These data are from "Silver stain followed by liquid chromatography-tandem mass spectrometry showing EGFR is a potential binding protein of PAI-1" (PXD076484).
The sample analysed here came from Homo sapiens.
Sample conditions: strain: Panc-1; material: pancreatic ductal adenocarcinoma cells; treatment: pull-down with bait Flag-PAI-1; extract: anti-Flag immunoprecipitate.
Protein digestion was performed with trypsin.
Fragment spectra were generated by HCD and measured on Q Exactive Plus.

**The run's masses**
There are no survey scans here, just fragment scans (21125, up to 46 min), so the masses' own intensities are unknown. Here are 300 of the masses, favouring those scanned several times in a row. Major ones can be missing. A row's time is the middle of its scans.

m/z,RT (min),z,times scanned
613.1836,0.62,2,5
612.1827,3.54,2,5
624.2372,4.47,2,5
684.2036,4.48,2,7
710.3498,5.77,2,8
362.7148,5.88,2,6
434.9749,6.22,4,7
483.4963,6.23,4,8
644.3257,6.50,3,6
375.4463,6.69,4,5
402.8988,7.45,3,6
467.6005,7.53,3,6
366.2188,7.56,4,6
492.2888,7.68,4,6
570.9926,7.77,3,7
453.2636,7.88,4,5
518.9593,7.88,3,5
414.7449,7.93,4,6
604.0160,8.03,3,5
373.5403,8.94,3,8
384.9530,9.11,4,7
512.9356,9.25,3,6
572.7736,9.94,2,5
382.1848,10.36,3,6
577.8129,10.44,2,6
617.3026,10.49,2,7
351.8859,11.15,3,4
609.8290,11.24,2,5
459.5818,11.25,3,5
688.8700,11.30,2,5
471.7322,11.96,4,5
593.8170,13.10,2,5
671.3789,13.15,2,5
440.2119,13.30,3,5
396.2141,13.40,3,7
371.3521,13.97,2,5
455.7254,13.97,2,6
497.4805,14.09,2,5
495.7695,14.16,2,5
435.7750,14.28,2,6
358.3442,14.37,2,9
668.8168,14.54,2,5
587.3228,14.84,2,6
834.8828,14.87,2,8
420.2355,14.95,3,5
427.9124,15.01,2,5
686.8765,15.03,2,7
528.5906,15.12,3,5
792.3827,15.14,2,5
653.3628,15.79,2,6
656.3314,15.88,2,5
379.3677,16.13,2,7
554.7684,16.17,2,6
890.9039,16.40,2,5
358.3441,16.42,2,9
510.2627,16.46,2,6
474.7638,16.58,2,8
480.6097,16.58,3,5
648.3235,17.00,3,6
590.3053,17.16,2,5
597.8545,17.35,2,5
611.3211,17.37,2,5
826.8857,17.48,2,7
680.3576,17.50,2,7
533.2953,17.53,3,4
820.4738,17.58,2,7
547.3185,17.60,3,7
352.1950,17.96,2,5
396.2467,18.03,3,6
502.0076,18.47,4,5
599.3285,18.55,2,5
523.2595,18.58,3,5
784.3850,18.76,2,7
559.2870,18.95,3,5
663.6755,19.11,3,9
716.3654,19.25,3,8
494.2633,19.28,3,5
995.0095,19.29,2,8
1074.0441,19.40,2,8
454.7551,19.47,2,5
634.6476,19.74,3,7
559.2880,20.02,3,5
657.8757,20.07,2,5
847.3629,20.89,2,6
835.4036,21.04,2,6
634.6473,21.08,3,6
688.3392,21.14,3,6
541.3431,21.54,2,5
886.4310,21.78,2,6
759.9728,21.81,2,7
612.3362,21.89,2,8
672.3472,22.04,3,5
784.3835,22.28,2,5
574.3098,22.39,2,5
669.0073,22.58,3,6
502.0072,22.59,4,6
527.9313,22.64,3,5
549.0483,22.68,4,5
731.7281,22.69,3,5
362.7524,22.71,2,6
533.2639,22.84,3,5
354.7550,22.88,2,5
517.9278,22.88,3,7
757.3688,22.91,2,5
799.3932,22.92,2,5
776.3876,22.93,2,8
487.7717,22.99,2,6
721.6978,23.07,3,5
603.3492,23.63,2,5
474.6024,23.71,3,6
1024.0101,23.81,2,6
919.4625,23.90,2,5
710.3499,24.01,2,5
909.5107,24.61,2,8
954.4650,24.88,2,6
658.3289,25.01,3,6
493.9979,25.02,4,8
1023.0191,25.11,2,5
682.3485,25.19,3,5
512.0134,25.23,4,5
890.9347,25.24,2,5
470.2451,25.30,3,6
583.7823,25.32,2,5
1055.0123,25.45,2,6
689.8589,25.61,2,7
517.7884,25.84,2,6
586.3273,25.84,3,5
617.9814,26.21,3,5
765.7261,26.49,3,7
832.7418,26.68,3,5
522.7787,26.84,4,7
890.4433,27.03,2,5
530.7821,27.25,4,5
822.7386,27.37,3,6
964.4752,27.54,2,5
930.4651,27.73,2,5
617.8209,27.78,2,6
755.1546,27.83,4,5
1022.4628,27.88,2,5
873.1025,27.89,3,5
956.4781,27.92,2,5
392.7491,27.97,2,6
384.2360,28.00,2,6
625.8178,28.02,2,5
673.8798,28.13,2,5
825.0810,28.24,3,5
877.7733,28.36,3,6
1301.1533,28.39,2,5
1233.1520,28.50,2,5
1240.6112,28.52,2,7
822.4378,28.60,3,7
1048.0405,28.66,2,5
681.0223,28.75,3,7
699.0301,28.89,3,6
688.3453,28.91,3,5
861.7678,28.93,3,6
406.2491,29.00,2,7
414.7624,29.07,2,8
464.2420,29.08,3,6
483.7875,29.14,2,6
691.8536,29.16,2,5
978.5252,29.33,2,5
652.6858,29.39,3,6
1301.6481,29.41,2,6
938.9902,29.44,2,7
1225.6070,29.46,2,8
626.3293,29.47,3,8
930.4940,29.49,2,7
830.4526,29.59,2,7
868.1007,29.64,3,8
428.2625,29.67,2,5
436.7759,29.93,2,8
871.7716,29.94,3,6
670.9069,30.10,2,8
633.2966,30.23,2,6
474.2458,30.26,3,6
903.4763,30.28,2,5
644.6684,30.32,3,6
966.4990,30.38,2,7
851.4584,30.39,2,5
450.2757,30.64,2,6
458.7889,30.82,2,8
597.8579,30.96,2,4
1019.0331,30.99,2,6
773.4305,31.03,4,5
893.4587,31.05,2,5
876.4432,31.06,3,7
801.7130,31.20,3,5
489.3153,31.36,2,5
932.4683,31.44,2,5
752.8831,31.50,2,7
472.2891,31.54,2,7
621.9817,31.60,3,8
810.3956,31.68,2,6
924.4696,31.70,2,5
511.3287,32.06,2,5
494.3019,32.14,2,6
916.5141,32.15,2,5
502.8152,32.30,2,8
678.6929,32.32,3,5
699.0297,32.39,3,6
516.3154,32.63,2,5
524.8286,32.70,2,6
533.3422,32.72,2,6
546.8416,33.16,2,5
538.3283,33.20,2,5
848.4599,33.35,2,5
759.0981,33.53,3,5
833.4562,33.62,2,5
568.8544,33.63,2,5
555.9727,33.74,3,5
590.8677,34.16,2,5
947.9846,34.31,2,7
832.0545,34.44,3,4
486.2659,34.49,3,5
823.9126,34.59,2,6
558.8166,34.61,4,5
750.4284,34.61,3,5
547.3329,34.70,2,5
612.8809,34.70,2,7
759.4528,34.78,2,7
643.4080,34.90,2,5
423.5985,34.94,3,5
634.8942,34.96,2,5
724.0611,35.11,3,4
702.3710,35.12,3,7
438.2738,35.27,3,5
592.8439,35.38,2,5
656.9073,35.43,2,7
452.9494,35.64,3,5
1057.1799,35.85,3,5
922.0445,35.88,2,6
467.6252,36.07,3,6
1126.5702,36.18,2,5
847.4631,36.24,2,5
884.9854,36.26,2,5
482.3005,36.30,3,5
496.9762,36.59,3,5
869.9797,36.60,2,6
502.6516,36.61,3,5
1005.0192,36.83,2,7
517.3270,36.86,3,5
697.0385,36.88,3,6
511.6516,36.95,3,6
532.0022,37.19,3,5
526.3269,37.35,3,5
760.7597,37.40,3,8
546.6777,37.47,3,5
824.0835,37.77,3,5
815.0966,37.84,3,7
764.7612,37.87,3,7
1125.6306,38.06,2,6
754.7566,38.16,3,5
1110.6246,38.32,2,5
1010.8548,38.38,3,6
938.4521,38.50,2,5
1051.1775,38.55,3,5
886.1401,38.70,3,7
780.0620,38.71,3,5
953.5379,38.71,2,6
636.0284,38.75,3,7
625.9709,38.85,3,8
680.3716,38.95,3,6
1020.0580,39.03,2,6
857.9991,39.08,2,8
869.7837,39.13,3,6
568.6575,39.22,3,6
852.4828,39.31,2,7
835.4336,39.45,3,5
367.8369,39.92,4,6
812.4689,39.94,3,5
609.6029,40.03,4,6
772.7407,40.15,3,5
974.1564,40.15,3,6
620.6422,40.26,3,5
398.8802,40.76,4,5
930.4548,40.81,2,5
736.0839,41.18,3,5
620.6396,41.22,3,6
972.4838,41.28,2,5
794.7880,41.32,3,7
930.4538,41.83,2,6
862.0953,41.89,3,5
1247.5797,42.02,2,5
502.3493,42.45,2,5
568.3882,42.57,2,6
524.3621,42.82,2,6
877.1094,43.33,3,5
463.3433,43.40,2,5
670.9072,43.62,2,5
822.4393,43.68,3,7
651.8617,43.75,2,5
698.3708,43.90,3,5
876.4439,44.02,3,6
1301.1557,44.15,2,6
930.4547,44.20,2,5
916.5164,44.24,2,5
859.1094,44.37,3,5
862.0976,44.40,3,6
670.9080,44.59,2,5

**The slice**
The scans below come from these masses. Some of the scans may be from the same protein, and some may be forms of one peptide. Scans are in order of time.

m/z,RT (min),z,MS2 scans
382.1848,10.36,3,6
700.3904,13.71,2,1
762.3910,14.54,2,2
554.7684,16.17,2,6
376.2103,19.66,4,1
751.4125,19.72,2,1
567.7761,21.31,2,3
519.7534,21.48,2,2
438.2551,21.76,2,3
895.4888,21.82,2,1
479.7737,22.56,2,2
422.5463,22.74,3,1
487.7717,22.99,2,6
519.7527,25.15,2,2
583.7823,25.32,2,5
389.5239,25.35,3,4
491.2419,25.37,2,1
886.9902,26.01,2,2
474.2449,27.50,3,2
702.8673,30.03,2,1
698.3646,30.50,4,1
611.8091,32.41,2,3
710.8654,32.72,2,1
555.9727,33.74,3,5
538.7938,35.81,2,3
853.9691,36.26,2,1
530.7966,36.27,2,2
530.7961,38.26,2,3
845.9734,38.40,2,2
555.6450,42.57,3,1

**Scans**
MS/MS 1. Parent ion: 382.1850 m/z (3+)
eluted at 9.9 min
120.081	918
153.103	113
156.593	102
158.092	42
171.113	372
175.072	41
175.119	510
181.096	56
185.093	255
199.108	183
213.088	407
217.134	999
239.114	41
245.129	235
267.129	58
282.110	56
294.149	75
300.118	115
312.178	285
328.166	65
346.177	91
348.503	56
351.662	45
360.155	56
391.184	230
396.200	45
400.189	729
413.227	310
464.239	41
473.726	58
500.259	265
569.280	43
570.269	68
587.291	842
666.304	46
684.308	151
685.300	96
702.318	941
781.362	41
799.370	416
Peak identities:
217.134  int(PF-CO)
702.318  y6
120.081  immonium F
587.291  y5
400.189  y7 2+
175.119  y1
799.370  y7
213.088  int(PD)
171.113  a2
413.227  y3
312.178  y2
500.259  y4
185.093  int(PD-CO)
245.129  int(PF)
391.184  y7-H2O 2+
199.108  b2
684.308  y6-H2O
300.118  int(PDS)
156.593  y2 2+
346.177  b3
294.149  y5 2+
570.269  y5-NH3
328.166  b3-H2O
267.129  y7 3+
473.726  y8 2+
181.096  b2-H2O
282.110  int(PDS-H2O)
360.155  int(FPD)
348.503  y9 3+
351.662  y6 2+
396.200  y3-NH3
569.280  y5-H2O
158.092  y1-NH3
781.362  y7-H2O
175.072  int(SS)
239.114  int(TH)
Top candidate: TPFPDSSTHR - 99%
Protein: Plasminogen activator inhibitor 1 (SERPINE1, P05121)

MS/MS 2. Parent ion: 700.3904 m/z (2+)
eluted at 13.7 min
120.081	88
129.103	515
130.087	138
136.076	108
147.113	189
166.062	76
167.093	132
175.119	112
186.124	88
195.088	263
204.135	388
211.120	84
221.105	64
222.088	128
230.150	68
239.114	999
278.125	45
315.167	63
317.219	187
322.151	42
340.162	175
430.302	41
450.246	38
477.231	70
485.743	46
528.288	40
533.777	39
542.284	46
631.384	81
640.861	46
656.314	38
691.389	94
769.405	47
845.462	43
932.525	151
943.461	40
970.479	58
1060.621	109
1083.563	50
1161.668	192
Peak identities:
239.114  b2
129.103  y1-H2O
204.135  y2
1161.668  y11
147.113  y1
317.219  y3
340.162  b3
932.525  y9
130.087  y1-NH3
1060.621  y10
691.389  parent-H2O 2+
186.124  y2-H2O
211.120  a2
631.384  y6
477.231  b9-NH3 2+
230.150  int(TK)
221.105  b2-H2O
315.167  int(ISN)
970.479  b9
1083.563  b10
769.405  b7
542.284  b10 2+
485.743  b9 2+
640.861  y12-H2O 2+
322.151  b3-H2O
430.302  y4
533.777  b10-NH3 2+
450.246  b4-H2O
656.314  b6
Top candidate: THTKGMISNLLGK - 99%
Protein: Plasminogen activator inhibitor 1 (SERPINE1, P05121)

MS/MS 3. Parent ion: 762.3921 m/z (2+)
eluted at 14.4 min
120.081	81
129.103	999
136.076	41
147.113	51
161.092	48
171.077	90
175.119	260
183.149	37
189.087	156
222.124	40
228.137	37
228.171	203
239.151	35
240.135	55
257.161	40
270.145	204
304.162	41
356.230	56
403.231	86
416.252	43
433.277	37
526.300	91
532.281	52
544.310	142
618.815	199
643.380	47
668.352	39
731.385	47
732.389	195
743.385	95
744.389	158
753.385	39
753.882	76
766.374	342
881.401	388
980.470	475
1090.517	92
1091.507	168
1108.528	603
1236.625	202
Peak identities:
1108.528  y9
980.470  y8
881.401  y7
766.374  y6
175.119  y1
270.145  b3-H2O
228.171  int(VK)
1236.625  y10
618.815  y10 2+
1091.507  y9-NH3
189.087  b2
544.310  b5
1090.517  y9-H2O
526.300  b5-H2O
171.077  b2-H2O
403.231  y3
120.081  immonium F
753.882  parent-NH3 2+
356.230  int(VKQ)
161.092  a2
643.380  b6
416.252  b4
304.162  y2
257.161  int(KQ)
668.352  y11 2+
753.385  parent-H2O 2+
228.137  int(QV)
Top candidate: STVKQVDFSEVER - 99%
Protein: Plasminogen activator inhibitor 1 (SERPINE1, P05121)

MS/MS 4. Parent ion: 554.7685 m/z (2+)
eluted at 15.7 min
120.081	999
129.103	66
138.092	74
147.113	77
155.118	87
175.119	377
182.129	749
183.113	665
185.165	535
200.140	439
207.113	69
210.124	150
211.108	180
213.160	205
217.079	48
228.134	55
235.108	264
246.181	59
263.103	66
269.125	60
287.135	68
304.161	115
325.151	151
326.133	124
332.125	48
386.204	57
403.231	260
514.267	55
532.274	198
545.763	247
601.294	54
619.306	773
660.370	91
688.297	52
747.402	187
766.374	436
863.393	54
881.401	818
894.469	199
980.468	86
Relative to scan 3, this peptide measures about 415.25 Da lighter. The peaks in common include that scan's y1, y2, y3, y6, y7 and y8. Shifted by that mass: that scan's b6 to 228.134 (b2 here).
Peak identities:
120.081  immonium F
881.401  y7
619.306  y5
200.140  a2
766.374  y6
175.119  y1
235.108  int(FS)
403.231  y3
545.763  parent-H2O 2+
532.274  y4
211.108  b2-NH3
325.151  b3-H2O
210.124  b2-H2O
326.133  b3-NH3
304.161  y2
980.468  y8
207.113  int(FS-CO)
287.135  y2-NH3
263.103  int(DF)
386.204  y3-NH3
514.267  y4-H2O
228.134  b2
863.393  y7-H2O
601.294  y5-H2O
688.297  b6-H2O
Top candidate: QVDFSEVER - 99%
Protein: Plasminogen activator inhibitor 1 (SERPINE1, P05121)

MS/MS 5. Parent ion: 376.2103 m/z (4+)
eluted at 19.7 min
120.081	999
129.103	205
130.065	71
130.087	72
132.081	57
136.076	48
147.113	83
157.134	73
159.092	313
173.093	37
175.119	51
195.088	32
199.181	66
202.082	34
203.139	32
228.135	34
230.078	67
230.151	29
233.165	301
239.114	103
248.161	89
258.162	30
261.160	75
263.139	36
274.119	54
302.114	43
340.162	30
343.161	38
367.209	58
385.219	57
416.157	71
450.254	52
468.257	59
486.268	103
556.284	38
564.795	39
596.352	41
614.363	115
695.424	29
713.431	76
Peak identities:
120.081  immonium F
159.092  immonium W
233.165  a2
129.103  y1-H2O
614.363  y5
239.114  int(TH)
486.268  y4
248.161  y2
147.113  y1
713.431  y6
261.160  b2
130.087  y1-NH3
416.157  int(NDW)
230.078  int(ND)
468.257  y4-H2O
367.209  y3-H2O
385.219  y3
274.119  int(DW-CO)
450.254  y7 2+
302.114  int(DW)
596.352  y5-H2O
564.795  y9 2+
556.284  y9-NH3 2+
343.161  int(IND)
202.082  int(ND-CO)
228.135  int(IN)
340.162  int(THT)
230.151  y2-H2O
695.424  y6-H2O
Top candidate: FIINDWVKTHTK - 99%
Protein: Plasminogen activator inhibitor 1 (SERPINE1, P05121)

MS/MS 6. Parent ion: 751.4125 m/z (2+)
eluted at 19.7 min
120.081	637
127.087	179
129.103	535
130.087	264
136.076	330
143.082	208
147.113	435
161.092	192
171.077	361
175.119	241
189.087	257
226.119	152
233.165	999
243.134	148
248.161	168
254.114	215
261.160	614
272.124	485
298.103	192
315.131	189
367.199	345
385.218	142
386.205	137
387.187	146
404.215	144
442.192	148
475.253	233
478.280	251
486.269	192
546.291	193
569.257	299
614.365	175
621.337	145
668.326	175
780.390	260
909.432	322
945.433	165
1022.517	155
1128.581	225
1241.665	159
Same neutral mass as scan 5, in a different charge state and at about the same time. Recurring here: scan 5's b2, y1, y2, y3, y4 and y5.
Peak identities:
233.165  a2
120.081  immonium F
261.160  b2
129.103  y1-H2O
147.113  y1
130.087  y1-NH3
1128.581  y9
486.269  y4
614.365  y5
248.161  y2
1241.665  y10
621.337  y10 2+
385.218  y3
Top candidate: FIINDWVKTHTK - 99%
Protein: Plasminogen activator inhibitor 1 (SERPINE1, P05121)
Likely interfering peptide: STTSTIESFAAQEK, charge 2, m/z 750.36; its peaks: b2 189.087, y3 404.215, y4 475.253, y5 546.291, y7 780.390, y8 909.432, y9 1022.517

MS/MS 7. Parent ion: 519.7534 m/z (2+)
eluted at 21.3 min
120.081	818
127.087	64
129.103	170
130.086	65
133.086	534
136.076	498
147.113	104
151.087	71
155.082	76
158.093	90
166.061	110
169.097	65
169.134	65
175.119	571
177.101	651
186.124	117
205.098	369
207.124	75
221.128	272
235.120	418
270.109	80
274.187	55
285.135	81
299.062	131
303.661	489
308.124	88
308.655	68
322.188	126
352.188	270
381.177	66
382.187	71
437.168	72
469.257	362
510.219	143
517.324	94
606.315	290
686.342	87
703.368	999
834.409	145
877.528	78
Peak identities:
703.368  y5
120.081  immonium F
177.101  a2
175.119  y1
303.661  y4 2+
235.120  int(PH)
205.098  b2
469.257  y3
606.315  y4
352.188  y5 2+
834.409  y6
322.188  y2
158.093  y1-NH3
686.342  y5-NH3
285.135  int(HF)
207.124  int(PH-CO)
382.187  int(PHF)
Top candidate: GFMPHFFR - 99%
Protein: Plasminogen activator inhibitor 1 (SERPINE1, P05121)

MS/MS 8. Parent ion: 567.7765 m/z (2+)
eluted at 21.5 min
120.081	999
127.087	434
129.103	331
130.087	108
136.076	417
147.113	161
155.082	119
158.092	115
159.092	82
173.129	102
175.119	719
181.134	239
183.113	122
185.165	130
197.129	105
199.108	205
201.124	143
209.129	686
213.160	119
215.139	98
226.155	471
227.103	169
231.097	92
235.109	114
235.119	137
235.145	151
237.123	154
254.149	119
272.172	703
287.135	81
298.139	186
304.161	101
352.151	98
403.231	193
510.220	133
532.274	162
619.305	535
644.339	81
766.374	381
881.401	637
Against scan 4, the neutral mass is about 26.02 Da heavier. Shared peaks include that scan's y1, y2, y3, y4, y5, y6 and y7. Moved by the same mass: that scan's b2 to 254.149.
Peak identities:
120.081  immonium F
175.119  y1
881.401  y7
619.305  y5
226.155  a2
127.087  a1
766.374  y6
403.231  y3
532.274  y4
237.123  b2-NH3
155.082  b1
254.149  b2
158.092  y1-NH3
235.109  int(FS)
304.161  y2
352.151  b3-NH3
287.135  y2-NH3
Top candidate: (+26)-QVDFSEVER - 80%
Protein: Plasminogen activator inhibitor 1 (SERPINE1, P05121), if the peptide is right

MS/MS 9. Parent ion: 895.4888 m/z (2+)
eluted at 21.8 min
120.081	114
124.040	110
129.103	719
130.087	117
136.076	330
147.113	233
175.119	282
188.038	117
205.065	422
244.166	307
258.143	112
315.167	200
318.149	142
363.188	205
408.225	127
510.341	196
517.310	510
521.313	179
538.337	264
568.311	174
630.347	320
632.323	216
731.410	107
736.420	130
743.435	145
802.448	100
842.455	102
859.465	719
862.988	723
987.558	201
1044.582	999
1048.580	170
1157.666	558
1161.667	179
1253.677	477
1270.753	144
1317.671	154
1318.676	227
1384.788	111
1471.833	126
Peak identities:
1044.582  y10
862.988  parent-CH4SO 2+
859.465  y8
1157.666  y11
517.310  y4
205.065  b2
175.119  y1
987.558  y9
315.167  int(ISN)
568.311  b6-CH4SO
1270.753  y12
318.149  b3
736.420  y14 2+
1471.833  y14
1384.788  y13
731.410  y6
802.448  y7
Top candidate: GM(ox)ISNLLGKGAVDQLTR selected as M+1 - 99%
Protein: Plasminogen activator inhibitor 1 (SERPINE1, P05121)

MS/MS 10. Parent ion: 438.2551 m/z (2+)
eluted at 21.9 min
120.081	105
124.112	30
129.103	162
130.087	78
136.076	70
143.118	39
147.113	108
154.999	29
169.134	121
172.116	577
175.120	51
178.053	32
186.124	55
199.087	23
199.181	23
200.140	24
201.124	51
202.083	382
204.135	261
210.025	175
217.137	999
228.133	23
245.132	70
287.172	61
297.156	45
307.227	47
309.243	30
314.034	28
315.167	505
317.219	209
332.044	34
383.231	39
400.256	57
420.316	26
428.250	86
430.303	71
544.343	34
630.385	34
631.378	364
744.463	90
Compared with scan 2, the neutral mass is about 524.27 Da lighter. Shared peaks include that scan's y1, y2, y3, y4 and y6. Moved by the same mass: that scan's b7 to 245.132 (b2 here).
Peak identities:
217.137  a2
315.167  int(ISN)
202.083  int(SN)
631.378  y6
204.135  y2
317.219  y3
129.103  y1-H2O
147.113  y1
744.463  y7
428.250  int(ISNL)
130.087  y1-NH3
430.303  y4
245.132  b2
186.124  y2-H2O
201.124  int(IS)
297.156  int(ISN-H2O)
544.343  y5
200.140  int(NL-CO)
228.133  int(NL)
Top candidate: MISNLLGK - 99%
Protein: Plasminogen activator inhibitor 1 (SERPINE1, P05121)

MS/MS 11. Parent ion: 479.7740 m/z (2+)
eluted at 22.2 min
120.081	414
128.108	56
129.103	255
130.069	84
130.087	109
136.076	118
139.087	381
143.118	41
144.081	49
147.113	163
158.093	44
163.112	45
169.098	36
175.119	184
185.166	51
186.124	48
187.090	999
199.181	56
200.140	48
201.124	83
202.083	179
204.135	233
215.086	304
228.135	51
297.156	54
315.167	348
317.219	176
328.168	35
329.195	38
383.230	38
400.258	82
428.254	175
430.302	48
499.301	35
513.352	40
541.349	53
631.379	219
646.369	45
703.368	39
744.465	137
Compared with scan 10, the neutral mass is about 83.04 Da heavier. The peaks in common include scan 10's y1, y2, y3, y4, y6 and y7. Shifted by that mass: that scan's b2 to 328.168 (b3 here).
Peak identities:
187.090  a2
315.167  int(ISN)
215.086  b2
129.103  y1-H2O
204.135  y2
631.379  y6
202.083  int(SN)
317.219  y3
428.254  int(ISNL)
147.113  y1
744.465  y7
130.087  y1-NH3
201.124  int(IS)
297.156  int(ISN-H2O)
228.135  int(NL)
430.302  y4
200.140  int(NL-CO)
186.124  y2-H2O
328.168  b3
Top candidate: (+26)-GMISNLLGK - 85%
Protein: Plasminogen activator inhibitor 1 (SERPINE1, P05121)

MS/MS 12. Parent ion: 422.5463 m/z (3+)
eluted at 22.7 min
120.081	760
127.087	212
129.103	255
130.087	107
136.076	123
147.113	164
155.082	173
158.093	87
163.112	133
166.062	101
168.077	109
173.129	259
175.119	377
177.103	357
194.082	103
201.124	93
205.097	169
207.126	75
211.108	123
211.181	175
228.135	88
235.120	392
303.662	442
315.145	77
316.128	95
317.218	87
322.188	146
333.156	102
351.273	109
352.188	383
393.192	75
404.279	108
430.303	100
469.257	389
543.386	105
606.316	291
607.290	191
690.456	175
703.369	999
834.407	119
Compared with scan 7, the neutral mass is about 227.12 Da heavier. Recurring here: that scan's y1, y2, y3, y4, y4 2+, y5, y5 2+ and y6.
Peak identities:
703.369  y5
120.081  immonium F
303.662  y4 2+
235.120  int(PH)
469.257  y3
352.188  y5 2+
175.119  y1
177.103  int(GF-CO)
606.316  y4
205.097  int(GF)
322.188  y2
211.108  b2-NH3
834.407  y6
333.156  int(QGF)
228.135  b2
158.093  y1-NH3
207.126  int(PH-CO)
Top candidate: VQGFMPHFFR - 99%
Protein: Plasminogen activator inhibitor 1 (SERPINE1, P05121)

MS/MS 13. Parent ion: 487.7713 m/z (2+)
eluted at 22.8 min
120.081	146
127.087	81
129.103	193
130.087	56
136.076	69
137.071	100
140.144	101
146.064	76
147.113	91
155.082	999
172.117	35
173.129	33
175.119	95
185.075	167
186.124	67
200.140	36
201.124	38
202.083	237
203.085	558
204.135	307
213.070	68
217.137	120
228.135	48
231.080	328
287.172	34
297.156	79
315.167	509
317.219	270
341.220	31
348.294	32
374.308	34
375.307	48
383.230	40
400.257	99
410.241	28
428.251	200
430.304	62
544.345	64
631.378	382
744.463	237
Against scan 11, this peptide measures about 15.99 Da heavier. Shared peaks include scan 11's y1, y2, y3, y4, y6 and y7. Moved by the same mass: scan 11's b2 to 231.080.
Peak identities:
203.085  a2
315.167  int(ISN)
631.378  y6
231.080  b2
204.135  y2
317.219  y3
744.463  y7
428.251  int(ISNL)
129.103  y1-H2O
147.113  y1
297.156  int(ISN-H2O)
213.070  b2-H2O
186.124  y2-H2O
544.345  y5
430.304  y4
130.087  y1-NH3
341.220  int(NLL)
Top candidate: (+26)-GM(ox)ISNLLGK - 85%
Protein: Plasminogen activator inhibitor 1 (SERPINE1, P05121)

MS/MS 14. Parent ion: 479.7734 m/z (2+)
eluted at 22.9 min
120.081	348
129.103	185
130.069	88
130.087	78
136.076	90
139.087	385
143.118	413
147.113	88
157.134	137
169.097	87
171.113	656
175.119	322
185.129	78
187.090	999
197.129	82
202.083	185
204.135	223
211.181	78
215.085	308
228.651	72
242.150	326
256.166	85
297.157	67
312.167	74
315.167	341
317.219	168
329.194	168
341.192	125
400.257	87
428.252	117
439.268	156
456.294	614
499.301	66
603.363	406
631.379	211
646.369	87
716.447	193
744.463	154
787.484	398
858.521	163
Same precursor as scan 11. Shared peaks include that scan's b2, y1, y2, y3, y6 and y7.
Peak identities:
187.090  a2
315.167  int(ISN)
215.085  b2
204.135  y2
631.379  y6
129.103  y1-H2O
317.219  y3
744.463  y7
428.252  int(ISNL)
147.113  y1
130.087  y1-NH3
297.157  int(ISN-H2O)
Top candidate: (+26)-GMISNLLGK - 85%
Protein: Plasminogen activator inhibitor 1 (SERPINE1, P05121)

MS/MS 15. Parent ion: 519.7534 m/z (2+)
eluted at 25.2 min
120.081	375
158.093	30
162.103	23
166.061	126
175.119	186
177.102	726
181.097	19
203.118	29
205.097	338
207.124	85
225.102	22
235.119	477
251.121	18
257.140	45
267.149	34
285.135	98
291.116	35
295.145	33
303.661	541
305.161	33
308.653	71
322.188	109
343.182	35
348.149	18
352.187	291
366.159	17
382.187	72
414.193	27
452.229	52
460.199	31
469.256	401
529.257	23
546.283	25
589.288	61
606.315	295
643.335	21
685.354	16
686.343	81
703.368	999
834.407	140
Same precursor as scan 7, but 4 min later. Shared peaks include that scan's y1, y2, y3, y4, y4 2+, y5, y5 2+ and y6.
Peak identities:
703.368  y5
177.102  a2
303.661  y4 2+
235.119  int(PH)
469.256  y3
120.081  immonium F
205.097  b2
606.315  y4
352.187  y5 2+
175.119  y1
834.407  y6
322.188  y2
285.135  int(HF)
207.124  int(PH-CO)
686.343  y5-NH3
382.187  int(PHF)
589.288  y4-NH3
452.229  y3-NH3
257.140  int(HF-CO)
295.145  y4-NH3 2+
305.161  y2-NH3
158.093  y1-NH3
529.257  int(PHFF)
366.159  int(MPH)
Top candidate: GFMPHFFR - 99%
Protein: Plasminogen activator inhibitor 1 (SERPINE1, P05121)

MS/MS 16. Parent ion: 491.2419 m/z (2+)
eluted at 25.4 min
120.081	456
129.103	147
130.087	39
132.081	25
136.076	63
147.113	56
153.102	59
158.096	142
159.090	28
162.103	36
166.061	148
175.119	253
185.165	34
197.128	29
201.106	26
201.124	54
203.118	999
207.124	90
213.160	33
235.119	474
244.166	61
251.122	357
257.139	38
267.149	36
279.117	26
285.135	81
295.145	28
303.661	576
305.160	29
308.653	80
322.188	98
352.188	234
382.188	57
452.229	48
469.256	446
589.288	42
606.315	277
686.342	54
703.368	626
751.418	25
Relative to scan 7, the neutral mass is about 57.02 Da lighter. Shared peaks include that scan's y1, y2, y3, y4, y4 2+, y5 and y5 2+.
Peak identities:
703.368  y5
303.661  y4 2+
235.119  int(PH)
120.081  immonium F
469.256  y3
251.122  a2
606.315  y4
175.119  y1
352.188  y5 2+
322.188  y2
207.124  int(PH-CO)
285.135  int(HF)
382.188  int(PHF)
686.342  y5-NH3
452.229  y3-NH3
589.288  y4-NH3
257.139  int(HF-CO)
305.160  y2-NH3
295.145  y4-NH3 2+
279.117  b2
Top candidate: FMPHFFR - 99%
Protein: Plasminogen activator inhibitor 1 (SERPINE1, P05121)

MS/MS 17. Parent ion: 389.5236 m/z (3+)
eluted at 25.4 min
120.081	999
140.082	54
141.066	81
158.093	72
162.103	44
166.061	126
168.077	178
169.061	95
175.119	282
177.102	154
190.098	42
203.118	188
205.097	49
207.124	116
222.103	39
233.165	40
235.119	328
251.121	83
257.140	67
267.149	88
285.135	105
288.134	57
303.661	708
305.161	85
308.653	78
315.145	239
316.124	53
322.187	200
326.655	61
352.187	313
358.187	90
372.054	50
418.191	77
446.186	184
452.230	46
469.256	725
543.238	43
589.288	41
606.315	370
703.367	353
Against scan 12, the neutral mass is about 99.07 Da lighter. Recurring here: scan 12's y1, y2, y3, y4, y4 2+, y5 and y5 2+.
Peak identities:
120.081  immonium F
469.256  y3
303.661  y4 2+
606.315  y4
703.367  y5
235.119  int(PH)
352.187  y5 2+
175.119  y1
315.145  b3-H2O
322.187  y2
446.186  b4-H2O
168.077  b2-H2O
177.102  int(GF-CO)
207.124  int(PH-CO)
285.135  int(HF)
169.061  b2-NH3
305.161  a3
158.093  a2
257.140  int(HF-CO)
205.097  int(GF)
452.230  y3-NH3
543.238  b5-H2O
589.288  y4-NH3
Top candidate: QGFMPHFFR - 99%
Protein: Plasminogen activator inhibitor 1 (SERPINE1, P05121)

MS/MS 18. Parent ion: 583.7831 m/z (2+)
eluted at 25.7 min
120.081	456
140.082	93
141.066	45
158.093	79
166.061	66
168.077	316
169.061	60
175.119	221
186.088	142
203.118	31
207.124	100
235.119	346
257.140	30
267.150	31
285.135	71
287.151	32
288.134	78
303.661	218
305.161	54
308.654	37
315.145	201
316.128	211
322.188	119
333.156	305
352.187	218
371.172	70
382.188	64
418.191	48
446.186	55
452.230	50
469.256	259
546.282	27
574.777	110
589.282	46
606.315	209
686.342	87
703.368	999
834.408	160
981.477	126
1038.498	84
Same neutral mass as scan 17, in a different charge state and at about the same time. Recurring here: that scan's y1, y2, y3, y4, y4 2+, y5 and y5 2+.
Peak identities:
703.368  y5
120.081  immonium F
235.119  int(PH)
168.077  b2-H2O
333.156  b3
469.256  y3
175.119  y1
303.661  y4 2+
352.187  y5 2+
316.128  b3-NH3
606.315  y4
315.145  b3-H2O
834.408  y6
186.088  b2
981.477  y7
322.188  y2
574.777  parent-H2O 2+
207.124  int(PH-CO)
686.342  y5-NH3
1038.498  y8
158.093  a2
285.135  int(HF)
382.188  int(PHF)
169.061  b2-NH3
446.186  b4-H2O
305.161  a3
452.230  y3-NH3
589.282  y4-NH3
257.140  int(HF-CO)
Top candidate: QGFMPHFFR - 99%
Protein: Plasminogen activator inhibitor 1 (SERPINE1, P05121)

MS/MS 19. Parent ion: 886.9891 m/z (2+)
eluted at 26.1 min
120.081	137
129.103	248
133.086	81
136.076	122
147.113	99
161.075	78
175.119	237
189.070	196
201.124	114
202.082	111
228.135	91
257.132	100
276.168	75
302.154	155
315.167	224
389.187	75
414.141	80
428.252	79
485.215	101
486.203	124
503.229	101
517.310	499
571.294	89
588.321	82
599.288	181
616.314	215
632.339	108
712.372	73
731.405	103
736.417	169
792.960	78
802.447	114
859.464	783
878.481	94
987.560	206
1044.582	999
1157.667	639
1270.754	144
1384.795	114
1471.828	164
Peak identities:
1044.582  y10
859.464  y8
1157.667  y11
517.310  y4
175.119  y1
315.167  int(ISN)
616.314  b6
987.560  y9
189.070  b2
599.288  b6-NH3
736.417  y14 2+
1471.828  y14
302.154  b3
1270.754  y12
486.203  b5-NH3
802.447  y7
1384.795  y13
201.124  int(IS)
202.082  int(SN)
632.339  y5
731.405  y6
503.229  b5
485.215  b5-H2O
878.481  parent-NH3 2+
228.135  int(NL)
588.321  a6
428.252  int(ISNL)
161.075  a2
792.960  y15 2+
389.187  b4
276.168  y2
712.372  b7-NH3
Top candidate: GMISNLLGKGAVDQLTR - 99%
Protein: Plasminogen activator inhibitor 1 (SERPINE1, P05121)

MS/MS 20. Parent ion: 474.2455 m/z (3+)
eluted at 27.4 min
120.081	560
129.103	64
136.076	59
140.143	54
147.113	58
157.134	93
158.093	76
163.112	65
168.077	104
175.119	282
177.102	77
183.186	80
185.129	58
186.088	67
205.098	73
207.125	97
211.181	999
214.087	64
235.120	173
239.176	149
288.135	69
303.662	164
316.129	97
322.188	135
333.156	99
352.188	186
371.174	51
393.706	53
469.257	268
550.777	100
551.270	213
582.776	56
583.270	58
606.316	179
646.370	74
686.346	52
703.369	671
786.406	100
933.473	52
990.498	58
Relative to scan 12, the neutral mass is about 155.10 Da heavier. Shared peaks include that scan's y1, y2, y3, y4, y4 2+, y5 and y5 2+.
Peak identities:
211.181  a2
703.369  y5
120.081  immonium F
175.119  y1
469.257  y3
352.188  y5 2+
606.316  y4
235.120  int(PH)
303.662  y4 2+
239.176  b2
322.188  y2
786.406  y6-CH4SO
333.156  int(QGF)
207.125  int(PH-CO)
177.102  int(GF-CO)
158.093  y1-NH3
205.098  int(GF)
186.088  int(QG)
990.498  y8-CH4SO
583.270  y9-NH3 2+
686.346  y5-NH3
933.473  y7-CH4SO
Top candidate: (+26)-LVQGFM(ox)PHFFR - 85%
Protein: Plasminogen activator inhibitor 1 (SERPINE1, P05121)

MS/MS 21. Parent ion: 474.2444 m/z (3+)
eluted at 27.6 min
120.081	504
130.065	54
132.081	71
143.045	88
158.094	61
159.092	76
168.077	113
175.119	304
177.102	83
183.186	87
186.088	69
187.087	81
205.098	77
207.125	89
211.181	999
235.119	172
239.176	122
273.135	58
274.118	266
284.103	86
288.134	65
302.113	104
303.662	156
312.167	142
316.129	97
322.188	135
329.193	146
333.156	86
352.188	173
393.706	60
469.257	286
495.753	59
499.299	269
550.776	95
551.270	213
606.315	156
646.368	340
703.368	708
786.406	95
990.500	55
Same precursor as scan 20 and at about the same time. Recurring here: scan 20's b2, y1, y2, y3, y4, y4 2+, y5 and y5 2+.
Peak identities:
211.181  a2
703.368  y5
120.081  immonium F
175.119  y1
469.257  y3
352.188  y5 2+
235.119  int(PH)
303.662  y4 2+
606.315  y4
322.188  y2
239.176  b2
786.406  y6-CH4SO
207.125  int(PH-CO)
333.156  int(QGF)
177.102  int(GF-CO)
205.098  int(GF)
186.088  int(QG)
158.094  y1-NH3
990.500  y8-CH4SO
Top candidate: (+26)-LVQGFM(ox)PHFFR - 85%
Protein: Plasminogen activator inhibitor 1 (SERPINE1, P05121)

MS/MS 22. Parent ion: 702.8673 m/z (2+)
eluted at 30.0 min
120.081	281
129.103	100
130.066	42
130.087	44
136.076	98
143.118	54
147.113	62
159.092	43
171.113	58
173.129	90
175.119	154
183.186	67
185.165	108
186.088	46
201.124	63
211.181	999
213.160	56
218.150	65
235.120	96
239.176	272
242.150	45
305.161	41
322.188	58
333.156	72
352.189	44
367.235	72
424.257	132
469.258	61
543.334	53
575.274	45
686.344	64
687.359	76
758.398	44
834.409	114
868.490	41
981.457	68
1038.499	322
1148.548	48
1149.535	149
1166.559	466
Against scan 21, this peptide measures about 15.99 Da lighter. Shared peaks include that scan's b2, y1, y2, y3 and y5 2+.
Peak identities:
211.181  a2
1166.559  y9
1038.499  y8
120.081  immonium F
239.176  b2
175.119  y1
1149.535  y9-NH3
424.257  b4
834.409  y6
235.120  int(PH)
333.156  int(QGF)
367.235  b3
686.344  y5-NH3
469.258  y3
322.188  y2
186.088  int(QG)
575.274  y9-NH3 2+
352.189  y5 2+
305.161  y2-NH3
Top candidate: (+26)-LVQGFMPHFFR - 85%
Protein: Plasminogen activator inhibitor 1 (SERPINE1, P05121)

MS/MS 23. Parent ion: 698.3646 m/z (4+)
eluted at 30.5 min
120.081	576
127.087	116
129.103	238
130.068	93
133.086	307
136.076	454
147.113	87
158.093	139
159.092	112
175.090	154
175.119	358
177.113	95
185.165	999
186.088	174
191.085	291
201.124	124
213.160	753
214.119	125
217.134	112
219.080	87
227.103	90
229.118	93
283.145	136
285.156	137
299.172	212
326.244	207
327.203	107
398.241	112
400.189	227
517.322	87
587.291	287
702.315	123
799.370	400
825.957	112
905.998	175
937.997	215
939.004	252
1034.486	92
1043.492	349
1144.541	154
Compared with scan 1, the neutral mass is about 1645.90 Da heavier. The peaks in common include scan 1's y1, y5, y6, y7 and y7 2+.
Peak identities:
185.165  a2
213.160  b2
120.081  immonium F
136.076  immonium Y
799.370  y7
175.119  y1
1043.492  y9
587.291  y5
400.189  y7 2+
299.172  int(NAL)
326.244  b3
186.088  int(NA)
1144.541  y10
158.093  y1-NH3
285.156  int(VNA)
214.119  int(VN)
702.315  y6
159.092  immonium W
398.241  int(LVNA)
327.203  int(LVN)
1034.486  y17 2+
Top candidate: LVLVNALYFNGQWKTPFPDSSTHR - 90%
Protein: Plasminogen activator inhibitor 1 (SERPINE1, P05121)

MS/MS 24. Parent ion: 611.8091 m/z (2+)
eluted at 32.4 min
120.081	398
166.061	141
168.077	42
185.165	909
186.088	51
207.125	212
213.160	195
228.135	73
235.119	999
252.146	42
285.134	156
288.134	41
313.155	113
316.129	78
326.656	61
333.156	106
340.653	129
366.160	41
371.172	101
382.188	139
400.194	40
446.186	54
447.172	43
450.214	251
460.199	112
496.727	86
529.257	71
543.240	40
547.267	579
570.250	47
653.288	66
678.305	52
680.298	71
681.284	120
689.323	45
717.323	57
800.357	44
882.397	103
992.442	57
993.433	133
Peak identities:
235.119  int(PH)
185.165  a2
547.267  y4
120.081  immonium F
450.214  y3
207.125  int(PH-CO)
213.160  b2
285.134  int(HF)
382.188  int(PHF)
993.433  y8-NH3
313.155  y2
333.156  int(QGF)
882.397  y7
228.135  int(VQ)
529.257  y4-H2O
678.305  y5
186.088  int(QG)
366.160  int(MPH)
Top candidate: LVQGFMPHFF - 99%
Protein: Plasminogen activator inhibitor 1 (SERPINE1, P05121)

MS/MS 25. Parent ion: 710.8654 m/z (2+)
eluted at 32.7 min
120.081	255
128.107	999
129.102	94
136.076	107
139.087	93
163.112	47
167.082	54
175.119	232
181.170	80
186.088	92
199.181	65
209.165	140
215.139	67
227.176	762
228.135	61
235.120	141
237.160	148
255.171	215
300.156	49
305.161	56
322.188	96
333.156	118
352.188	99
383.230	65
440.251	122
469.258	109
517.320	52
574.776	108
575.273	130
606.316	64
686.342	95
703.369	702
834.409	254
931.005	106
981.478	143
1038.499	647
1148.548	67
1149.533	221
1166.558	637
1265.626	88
Against scan 22, the neutral mass is about 16.00 Da heavier. Recurring here: that scan's y1, y2, y3, y5 2+, y6, y8 and y9. Moved by the same mass: scan 22's b2 to 255.171, b3 to 383.230, b4 to 440.251.
Peak identities:
128.107  a1
227.176  a2
703.369  y5
1038.499  y8
1166.558  y9
120.081  immonium F
834.409  y6
175.119  y1
1149.533  y9-NH3
255.171  b2
237.160  b2-H2O
981.478  y7
235.120  int(PH)
575.273  y9-NH3 2+
440.251  b4
333.156  int(QGF)
469.258  y3
352.188  y5 2+
322.188  y2
686.342  y5-NH3
186.088  int(QG)
1265.626  y10
383.230  b3
606.316  y4
228.135  int(VQ)
305.161  y2-NH3
Top candidate: (ac)-LVQGFMPHFFR - 85%
Protein: Plasminogen activator inhibitor 1 (SERPINE1, P05121)

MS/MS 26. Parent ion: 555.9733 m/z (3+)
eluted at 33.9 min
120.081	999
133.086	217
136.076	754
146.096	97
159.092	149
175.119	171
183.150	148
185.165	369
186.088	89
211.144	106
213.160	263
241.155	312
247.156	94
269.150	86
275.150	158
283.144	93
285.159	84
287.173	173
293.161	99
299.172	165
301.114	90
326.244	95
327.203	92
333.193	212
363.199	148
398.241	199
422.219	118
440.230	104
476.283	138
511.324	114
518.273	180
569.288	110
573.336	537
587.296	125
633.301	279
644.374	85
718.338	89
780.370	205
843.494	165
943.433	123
Peak identities:
120.081  immonium F
136.076  immonium Y
185.165  a2
633.301  y5
213.160  b2
333.193  y2
780.370  y6
398.241  int(LVNA)
518.273  y4
299.172  int(NAL)
159.092  immonium W
943.433  y7
326.244  b3
327.203  int(LVN)
301.114  int(N(deam)GQ)
186.088  int(NA)
285.159  int(VNA)
Top candidate: LVLVNALYFN(deam)GQWK - 99%
Protein: Plasminogen activator inhibitor 1 (SERPINE1, P05121)

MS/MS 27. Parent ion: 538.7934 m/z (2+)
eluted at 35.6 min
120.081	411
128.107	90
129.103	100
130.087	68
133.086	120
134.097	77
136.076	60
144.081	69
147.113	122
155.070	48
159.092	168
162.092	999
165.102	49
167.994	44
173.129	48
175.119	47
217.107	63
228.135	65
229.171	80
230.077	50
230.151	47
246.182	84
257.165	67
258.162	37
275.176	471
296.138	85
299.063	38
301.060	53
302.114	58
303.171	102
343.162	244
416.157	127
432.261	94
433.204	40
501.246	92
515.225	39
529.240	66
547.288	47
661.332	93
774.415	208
Peak identities:
162.092  a1
275.176  a2
120.081  immonium F
343.162  int(IND)
774.415  y6
159.092  immonium W
416.157  int(NDW)
147.113  y1
303.171  b2
129.103  y1-H2O
432.261  y3
661.332  y5
246.182  y2
130.087  y1-NH3
529.240  int(INDW)
228.135  int(IN)
302.114  int(DW)
230.077  int(ND)
547.288  y4
515.225  int(NDWV)
Top candidate: (ac)-FIINDWVK - 85%
Protein: Plasminogen activator inhibitor 1 (SERPINE1, P05121)

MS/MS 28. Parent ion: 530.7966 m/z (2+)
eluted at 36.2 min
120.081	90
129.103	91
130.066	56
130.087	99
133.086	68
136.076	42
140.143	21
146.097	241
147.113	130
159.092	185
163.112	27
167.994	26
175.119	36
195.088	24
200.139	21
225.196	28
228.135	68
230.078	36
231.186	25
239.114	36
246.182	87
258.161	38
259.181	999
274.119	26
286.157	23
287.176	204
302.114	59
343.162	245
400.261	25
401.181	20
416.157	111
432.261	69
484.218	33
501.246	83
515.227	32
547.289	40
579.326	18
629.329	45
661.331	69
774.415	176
Compared with scan 27, the neutral mass is about 15.99 Da lighter. Recurring here: scan 27's y1, y2, y3, y4, y5 and y6. Shifted by that mass: that scan's b2 to 287.176.
Peak identities:
259.181  a2
343.162  int(IND)
146.097  a1
287.176  b2
159.092  immonium W
774.415  y6
147.113  y1
416.157  int(NDW)
130.087  y1-NH3
129.103  y1-H2O
120.081  immonium F
246.182  y2
661.331  y5
432.261  y3
228.135  int(IN)
302.114  int(DW)
629.329  b5
547.289  y4
258.161  int(WV-CO)
230.078  int(ND)
515.227  int(NDWV)
274.119  int(DW-CO)
400.261  b3
286.157  int(WV)
200.139  int(IN-CO)
401.181  int(DWV)
Top candidate: (+26)-FIINDWVK - 85%
Protein: Plasminogen activator inhibitor 1 (SERPINE1, P05121)

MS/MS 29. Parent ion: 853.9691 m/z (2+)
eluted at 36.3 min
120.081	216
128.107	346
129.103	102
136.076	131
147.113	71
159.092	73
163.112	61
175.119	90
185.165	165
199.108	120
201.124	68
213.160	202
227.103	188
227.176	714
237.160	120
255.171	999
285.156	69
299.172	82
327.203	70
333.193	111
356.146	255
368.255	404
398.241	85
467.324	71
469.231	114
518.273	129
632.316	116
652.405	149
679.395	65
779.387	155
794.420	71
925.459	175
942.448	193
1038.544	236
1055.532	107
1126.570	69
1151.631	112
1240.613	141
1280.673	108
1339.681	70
Peak identities:
255.171  b2
227.176  a2
368.255  b3
128.107  a1
120.081  immonium F
213.160  int(VL)
942.448  y7
185.165  int(VL-CO)
779.387  y6
652.405  b6
1240.613  y10
136.076  immonium Y
518.273  y4
237.160  b2-H2O
632.316  y5
333.193  y2
1055.532  y8
129.103  y1-H2O
398.241  int(LVNA)
299.172  int(NAL)
159.092  immonium W
147.113  y1
467.324  b4
327.203  int(LVN)
1339.681  y11
285.156  int(VNA)
1126.570  y9
Top candidate: (ac)-LVLVNALYFNGQWK - 85%
Protein: Plasminogen activator inhibitor 1 (SERPINE1, P05121)

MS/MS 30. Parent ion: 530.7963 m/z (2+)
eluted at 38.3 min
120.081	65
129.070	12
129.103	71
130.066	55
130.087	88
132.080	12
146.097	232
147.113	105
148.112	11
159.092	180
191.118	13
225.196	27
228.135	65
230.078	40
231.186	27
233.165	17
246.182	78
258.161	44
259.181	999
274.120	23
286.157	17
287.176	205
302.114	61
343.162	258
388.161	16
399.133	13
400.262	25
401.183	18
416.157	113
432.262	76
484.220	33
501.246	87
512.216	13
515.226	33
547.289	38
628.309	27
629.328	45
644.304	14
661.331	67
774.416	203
Same precursor as scan 28, but 2 min later. Shared peaks include that scan's b3, b5, y1, y2, y3, y4, y5 and y6.
Peak identities:
259.181  a2
343.162  int(IND)
146.097  a1
287.176  b2
774.416  y6
159.092  immonium W
416.157  int(NDW)
147.113  y1
130.087  y1-NH3
246.182  y2
432.262  y3
129.103  y1-H2O
661.331  y5
120.081  immonium F
228.135  int(IN)
302.114  int(DW)
629.328  b5
258.161  int(WV-CO)
230.078  int(ND)
547.289  y4
515.226  int(NDWV)
400.262  b3
274.120  int(DW-CO)
401.183  int(DWV)
286.157  int(WV)
644.304  y5-NH3
Top candidate: (+26)-FIINDWVK - 85%
Protein: Plasminogen activator inhibitor 1 (SERPINE1, P05121)

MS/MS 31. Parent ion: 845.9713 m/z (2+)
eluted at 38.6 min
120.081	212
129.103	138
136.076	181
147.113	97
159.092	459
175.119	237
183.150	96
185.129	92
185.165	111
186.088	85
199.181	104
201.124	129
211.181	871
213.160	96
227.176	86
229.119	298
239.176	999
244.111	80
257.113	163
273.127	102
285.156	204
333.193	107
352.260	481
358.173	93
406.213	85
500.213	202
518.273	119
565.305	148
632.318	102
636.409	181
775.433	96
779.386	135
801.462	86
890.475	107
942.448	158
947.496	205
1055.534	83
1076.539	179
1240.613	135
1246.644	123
Compared with scan 29, this peptide measures about 16.00 Da lighter. Shared peaks include scan 29's y1, y2, y4, y5, y6, y7, y8 and y10. Moved by the same mass: scan 29's b2 to 239.176, b3 to 352.260, b6 to 636.409.
Peak identities:
239.176  b2
211.181  a2
352.260  b3
159.092  immonium W
120.081  immonium F
285.156  int(VNA)
136.076  immonium Y
636.409  b6
942.448  y7
129.103  y1-H2O
779.386  y6
1240.613  y10
518.273  y4
185.165  int(VL-CO)
333.193  y2
632.318  y5
147.113  y1
213.160  int(VL)
185.129  int(AL)
186.088  int(NA)
1055.534  y8
Top candidate: (+26)-LVLVNALYFNGQWK - 90%
Protein: Plasminogen activator inhibitor 1 (SERPINE1, P05121)

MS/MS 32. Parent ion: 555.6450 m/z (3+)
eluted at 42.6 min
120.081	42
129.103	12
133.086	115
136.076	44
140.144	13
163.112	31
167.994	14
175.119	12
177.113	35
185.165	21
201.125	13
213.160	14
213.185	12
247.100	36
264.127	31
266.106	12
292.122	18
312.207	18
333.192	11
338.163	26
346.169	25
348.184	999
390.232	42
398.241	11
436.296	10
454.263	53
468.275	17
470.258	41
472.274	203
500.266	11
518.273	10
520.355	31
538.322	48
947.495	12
Relative to scan 26, the neutral mass is about 0.98 Da lighter. Shared peaks include scan 26's b2, y2 and y4.
Peak identities:
136.076  immonium Y
120.081  immonium F
185.165  a2
213.160  b2
129.103  y1-H2O
333.192  y2
518.273  y4
Top candidate: LVLVNALYFNGQWK - 60%
Protein: Plasminogen activator inhibitor 1 (SERPINE1, P05121), if the peptide is right

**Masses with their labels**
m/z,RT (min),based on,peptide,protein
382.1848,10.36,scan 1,TPFPDSSTHR,SERPINE1
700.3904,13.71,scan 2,THTKGMISNLLGK,SERPINE1
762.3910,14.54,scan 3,STVKQVDFSEVER,SERPINE1
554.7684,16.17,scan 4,QVDFSEVER,SERPINE1
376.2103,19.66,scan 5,FIINDWVKTHTK,SERPINE1
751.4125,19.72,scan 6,FIINDWVKTHTK,SERPINE1
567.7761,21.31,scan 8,(+26)-QVDFSEVER (uncertain),"SERPINE1, if the peptide is right"
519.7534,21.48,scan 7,GFMPHFFR,SERPINE1
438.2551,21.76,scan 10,MISNLLGK,SERPINE1
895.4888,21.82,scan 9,GM(ox)ISNLLGKGAVDQLTR selected as M+1,SERPINE1
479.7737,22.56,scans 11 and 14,(+26)-GMISNLLGK,SERPINE1
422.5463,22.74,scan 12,VQGFMPHFFR,SERPINE1
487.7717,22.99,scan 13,(+26)-GM(ox)ISNLLGK,SERPINE1
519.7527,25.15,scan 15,GFMPHFFR,SERPINE1
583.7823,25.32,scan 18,QGFMPHFFR,SERPINE1
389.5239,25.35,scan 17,QGFMPHFFR,SERPINE1
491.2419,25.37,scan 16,FMPHFFR,SERPINE1
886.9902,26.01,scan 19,GMISNLLGKGAVDQLTR,SERPINE1
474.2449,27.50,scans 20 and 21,(+26)-LVQGFM(ox)PHFFR,SERPINE1
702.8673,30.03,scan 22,(+26)-LVQGFMPHFFR,SERPINE1
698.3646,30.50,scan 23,LVLVNALYFNGQWKTPFPDSSTHR,SERPINE1
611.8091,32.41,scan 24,LVQGFMPHFF,SERPINE1
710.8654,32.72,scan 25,(ac)-LVQGFMPHFFR,SERPINE1
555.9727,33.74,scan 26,LVLVNALYFN(deam)GQWK,SERPINE1
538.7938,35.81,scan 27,(ac)-FIINDWVK,SERPINE1
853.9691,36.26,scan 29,(ac)-LVLVNALYFNGQWK,SERPINE1
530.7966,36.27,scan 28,(+26)-FIINDWVK,SERPINE1
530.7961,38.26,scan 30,(+26)-FIINDWVK,SERPINE1
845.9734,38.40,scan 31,(+26)-LVLVNALYFNGQWK,SERPINE1
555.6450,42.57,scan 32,LVLVNALYFNGQWK (uncertain),"SERPINE1, if the peptide is right"

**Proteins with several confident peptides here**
- Scans 1, 2, 3, 4, 5, 6, 7, 9, 10, 11, 12, 13, 14, 15, 16, 17, 18, 19, 20, 21, 22, 23, 24, 25, 26, 27, 28, 29, 30 and 31: 17 peptides of Plasminogen activator inhibitor 1 (SERPINE1, P05121). These scans cover residues 128-138, 142-154 and 157-209 of its 402 residues. Scans 8 and 32 may belong here too.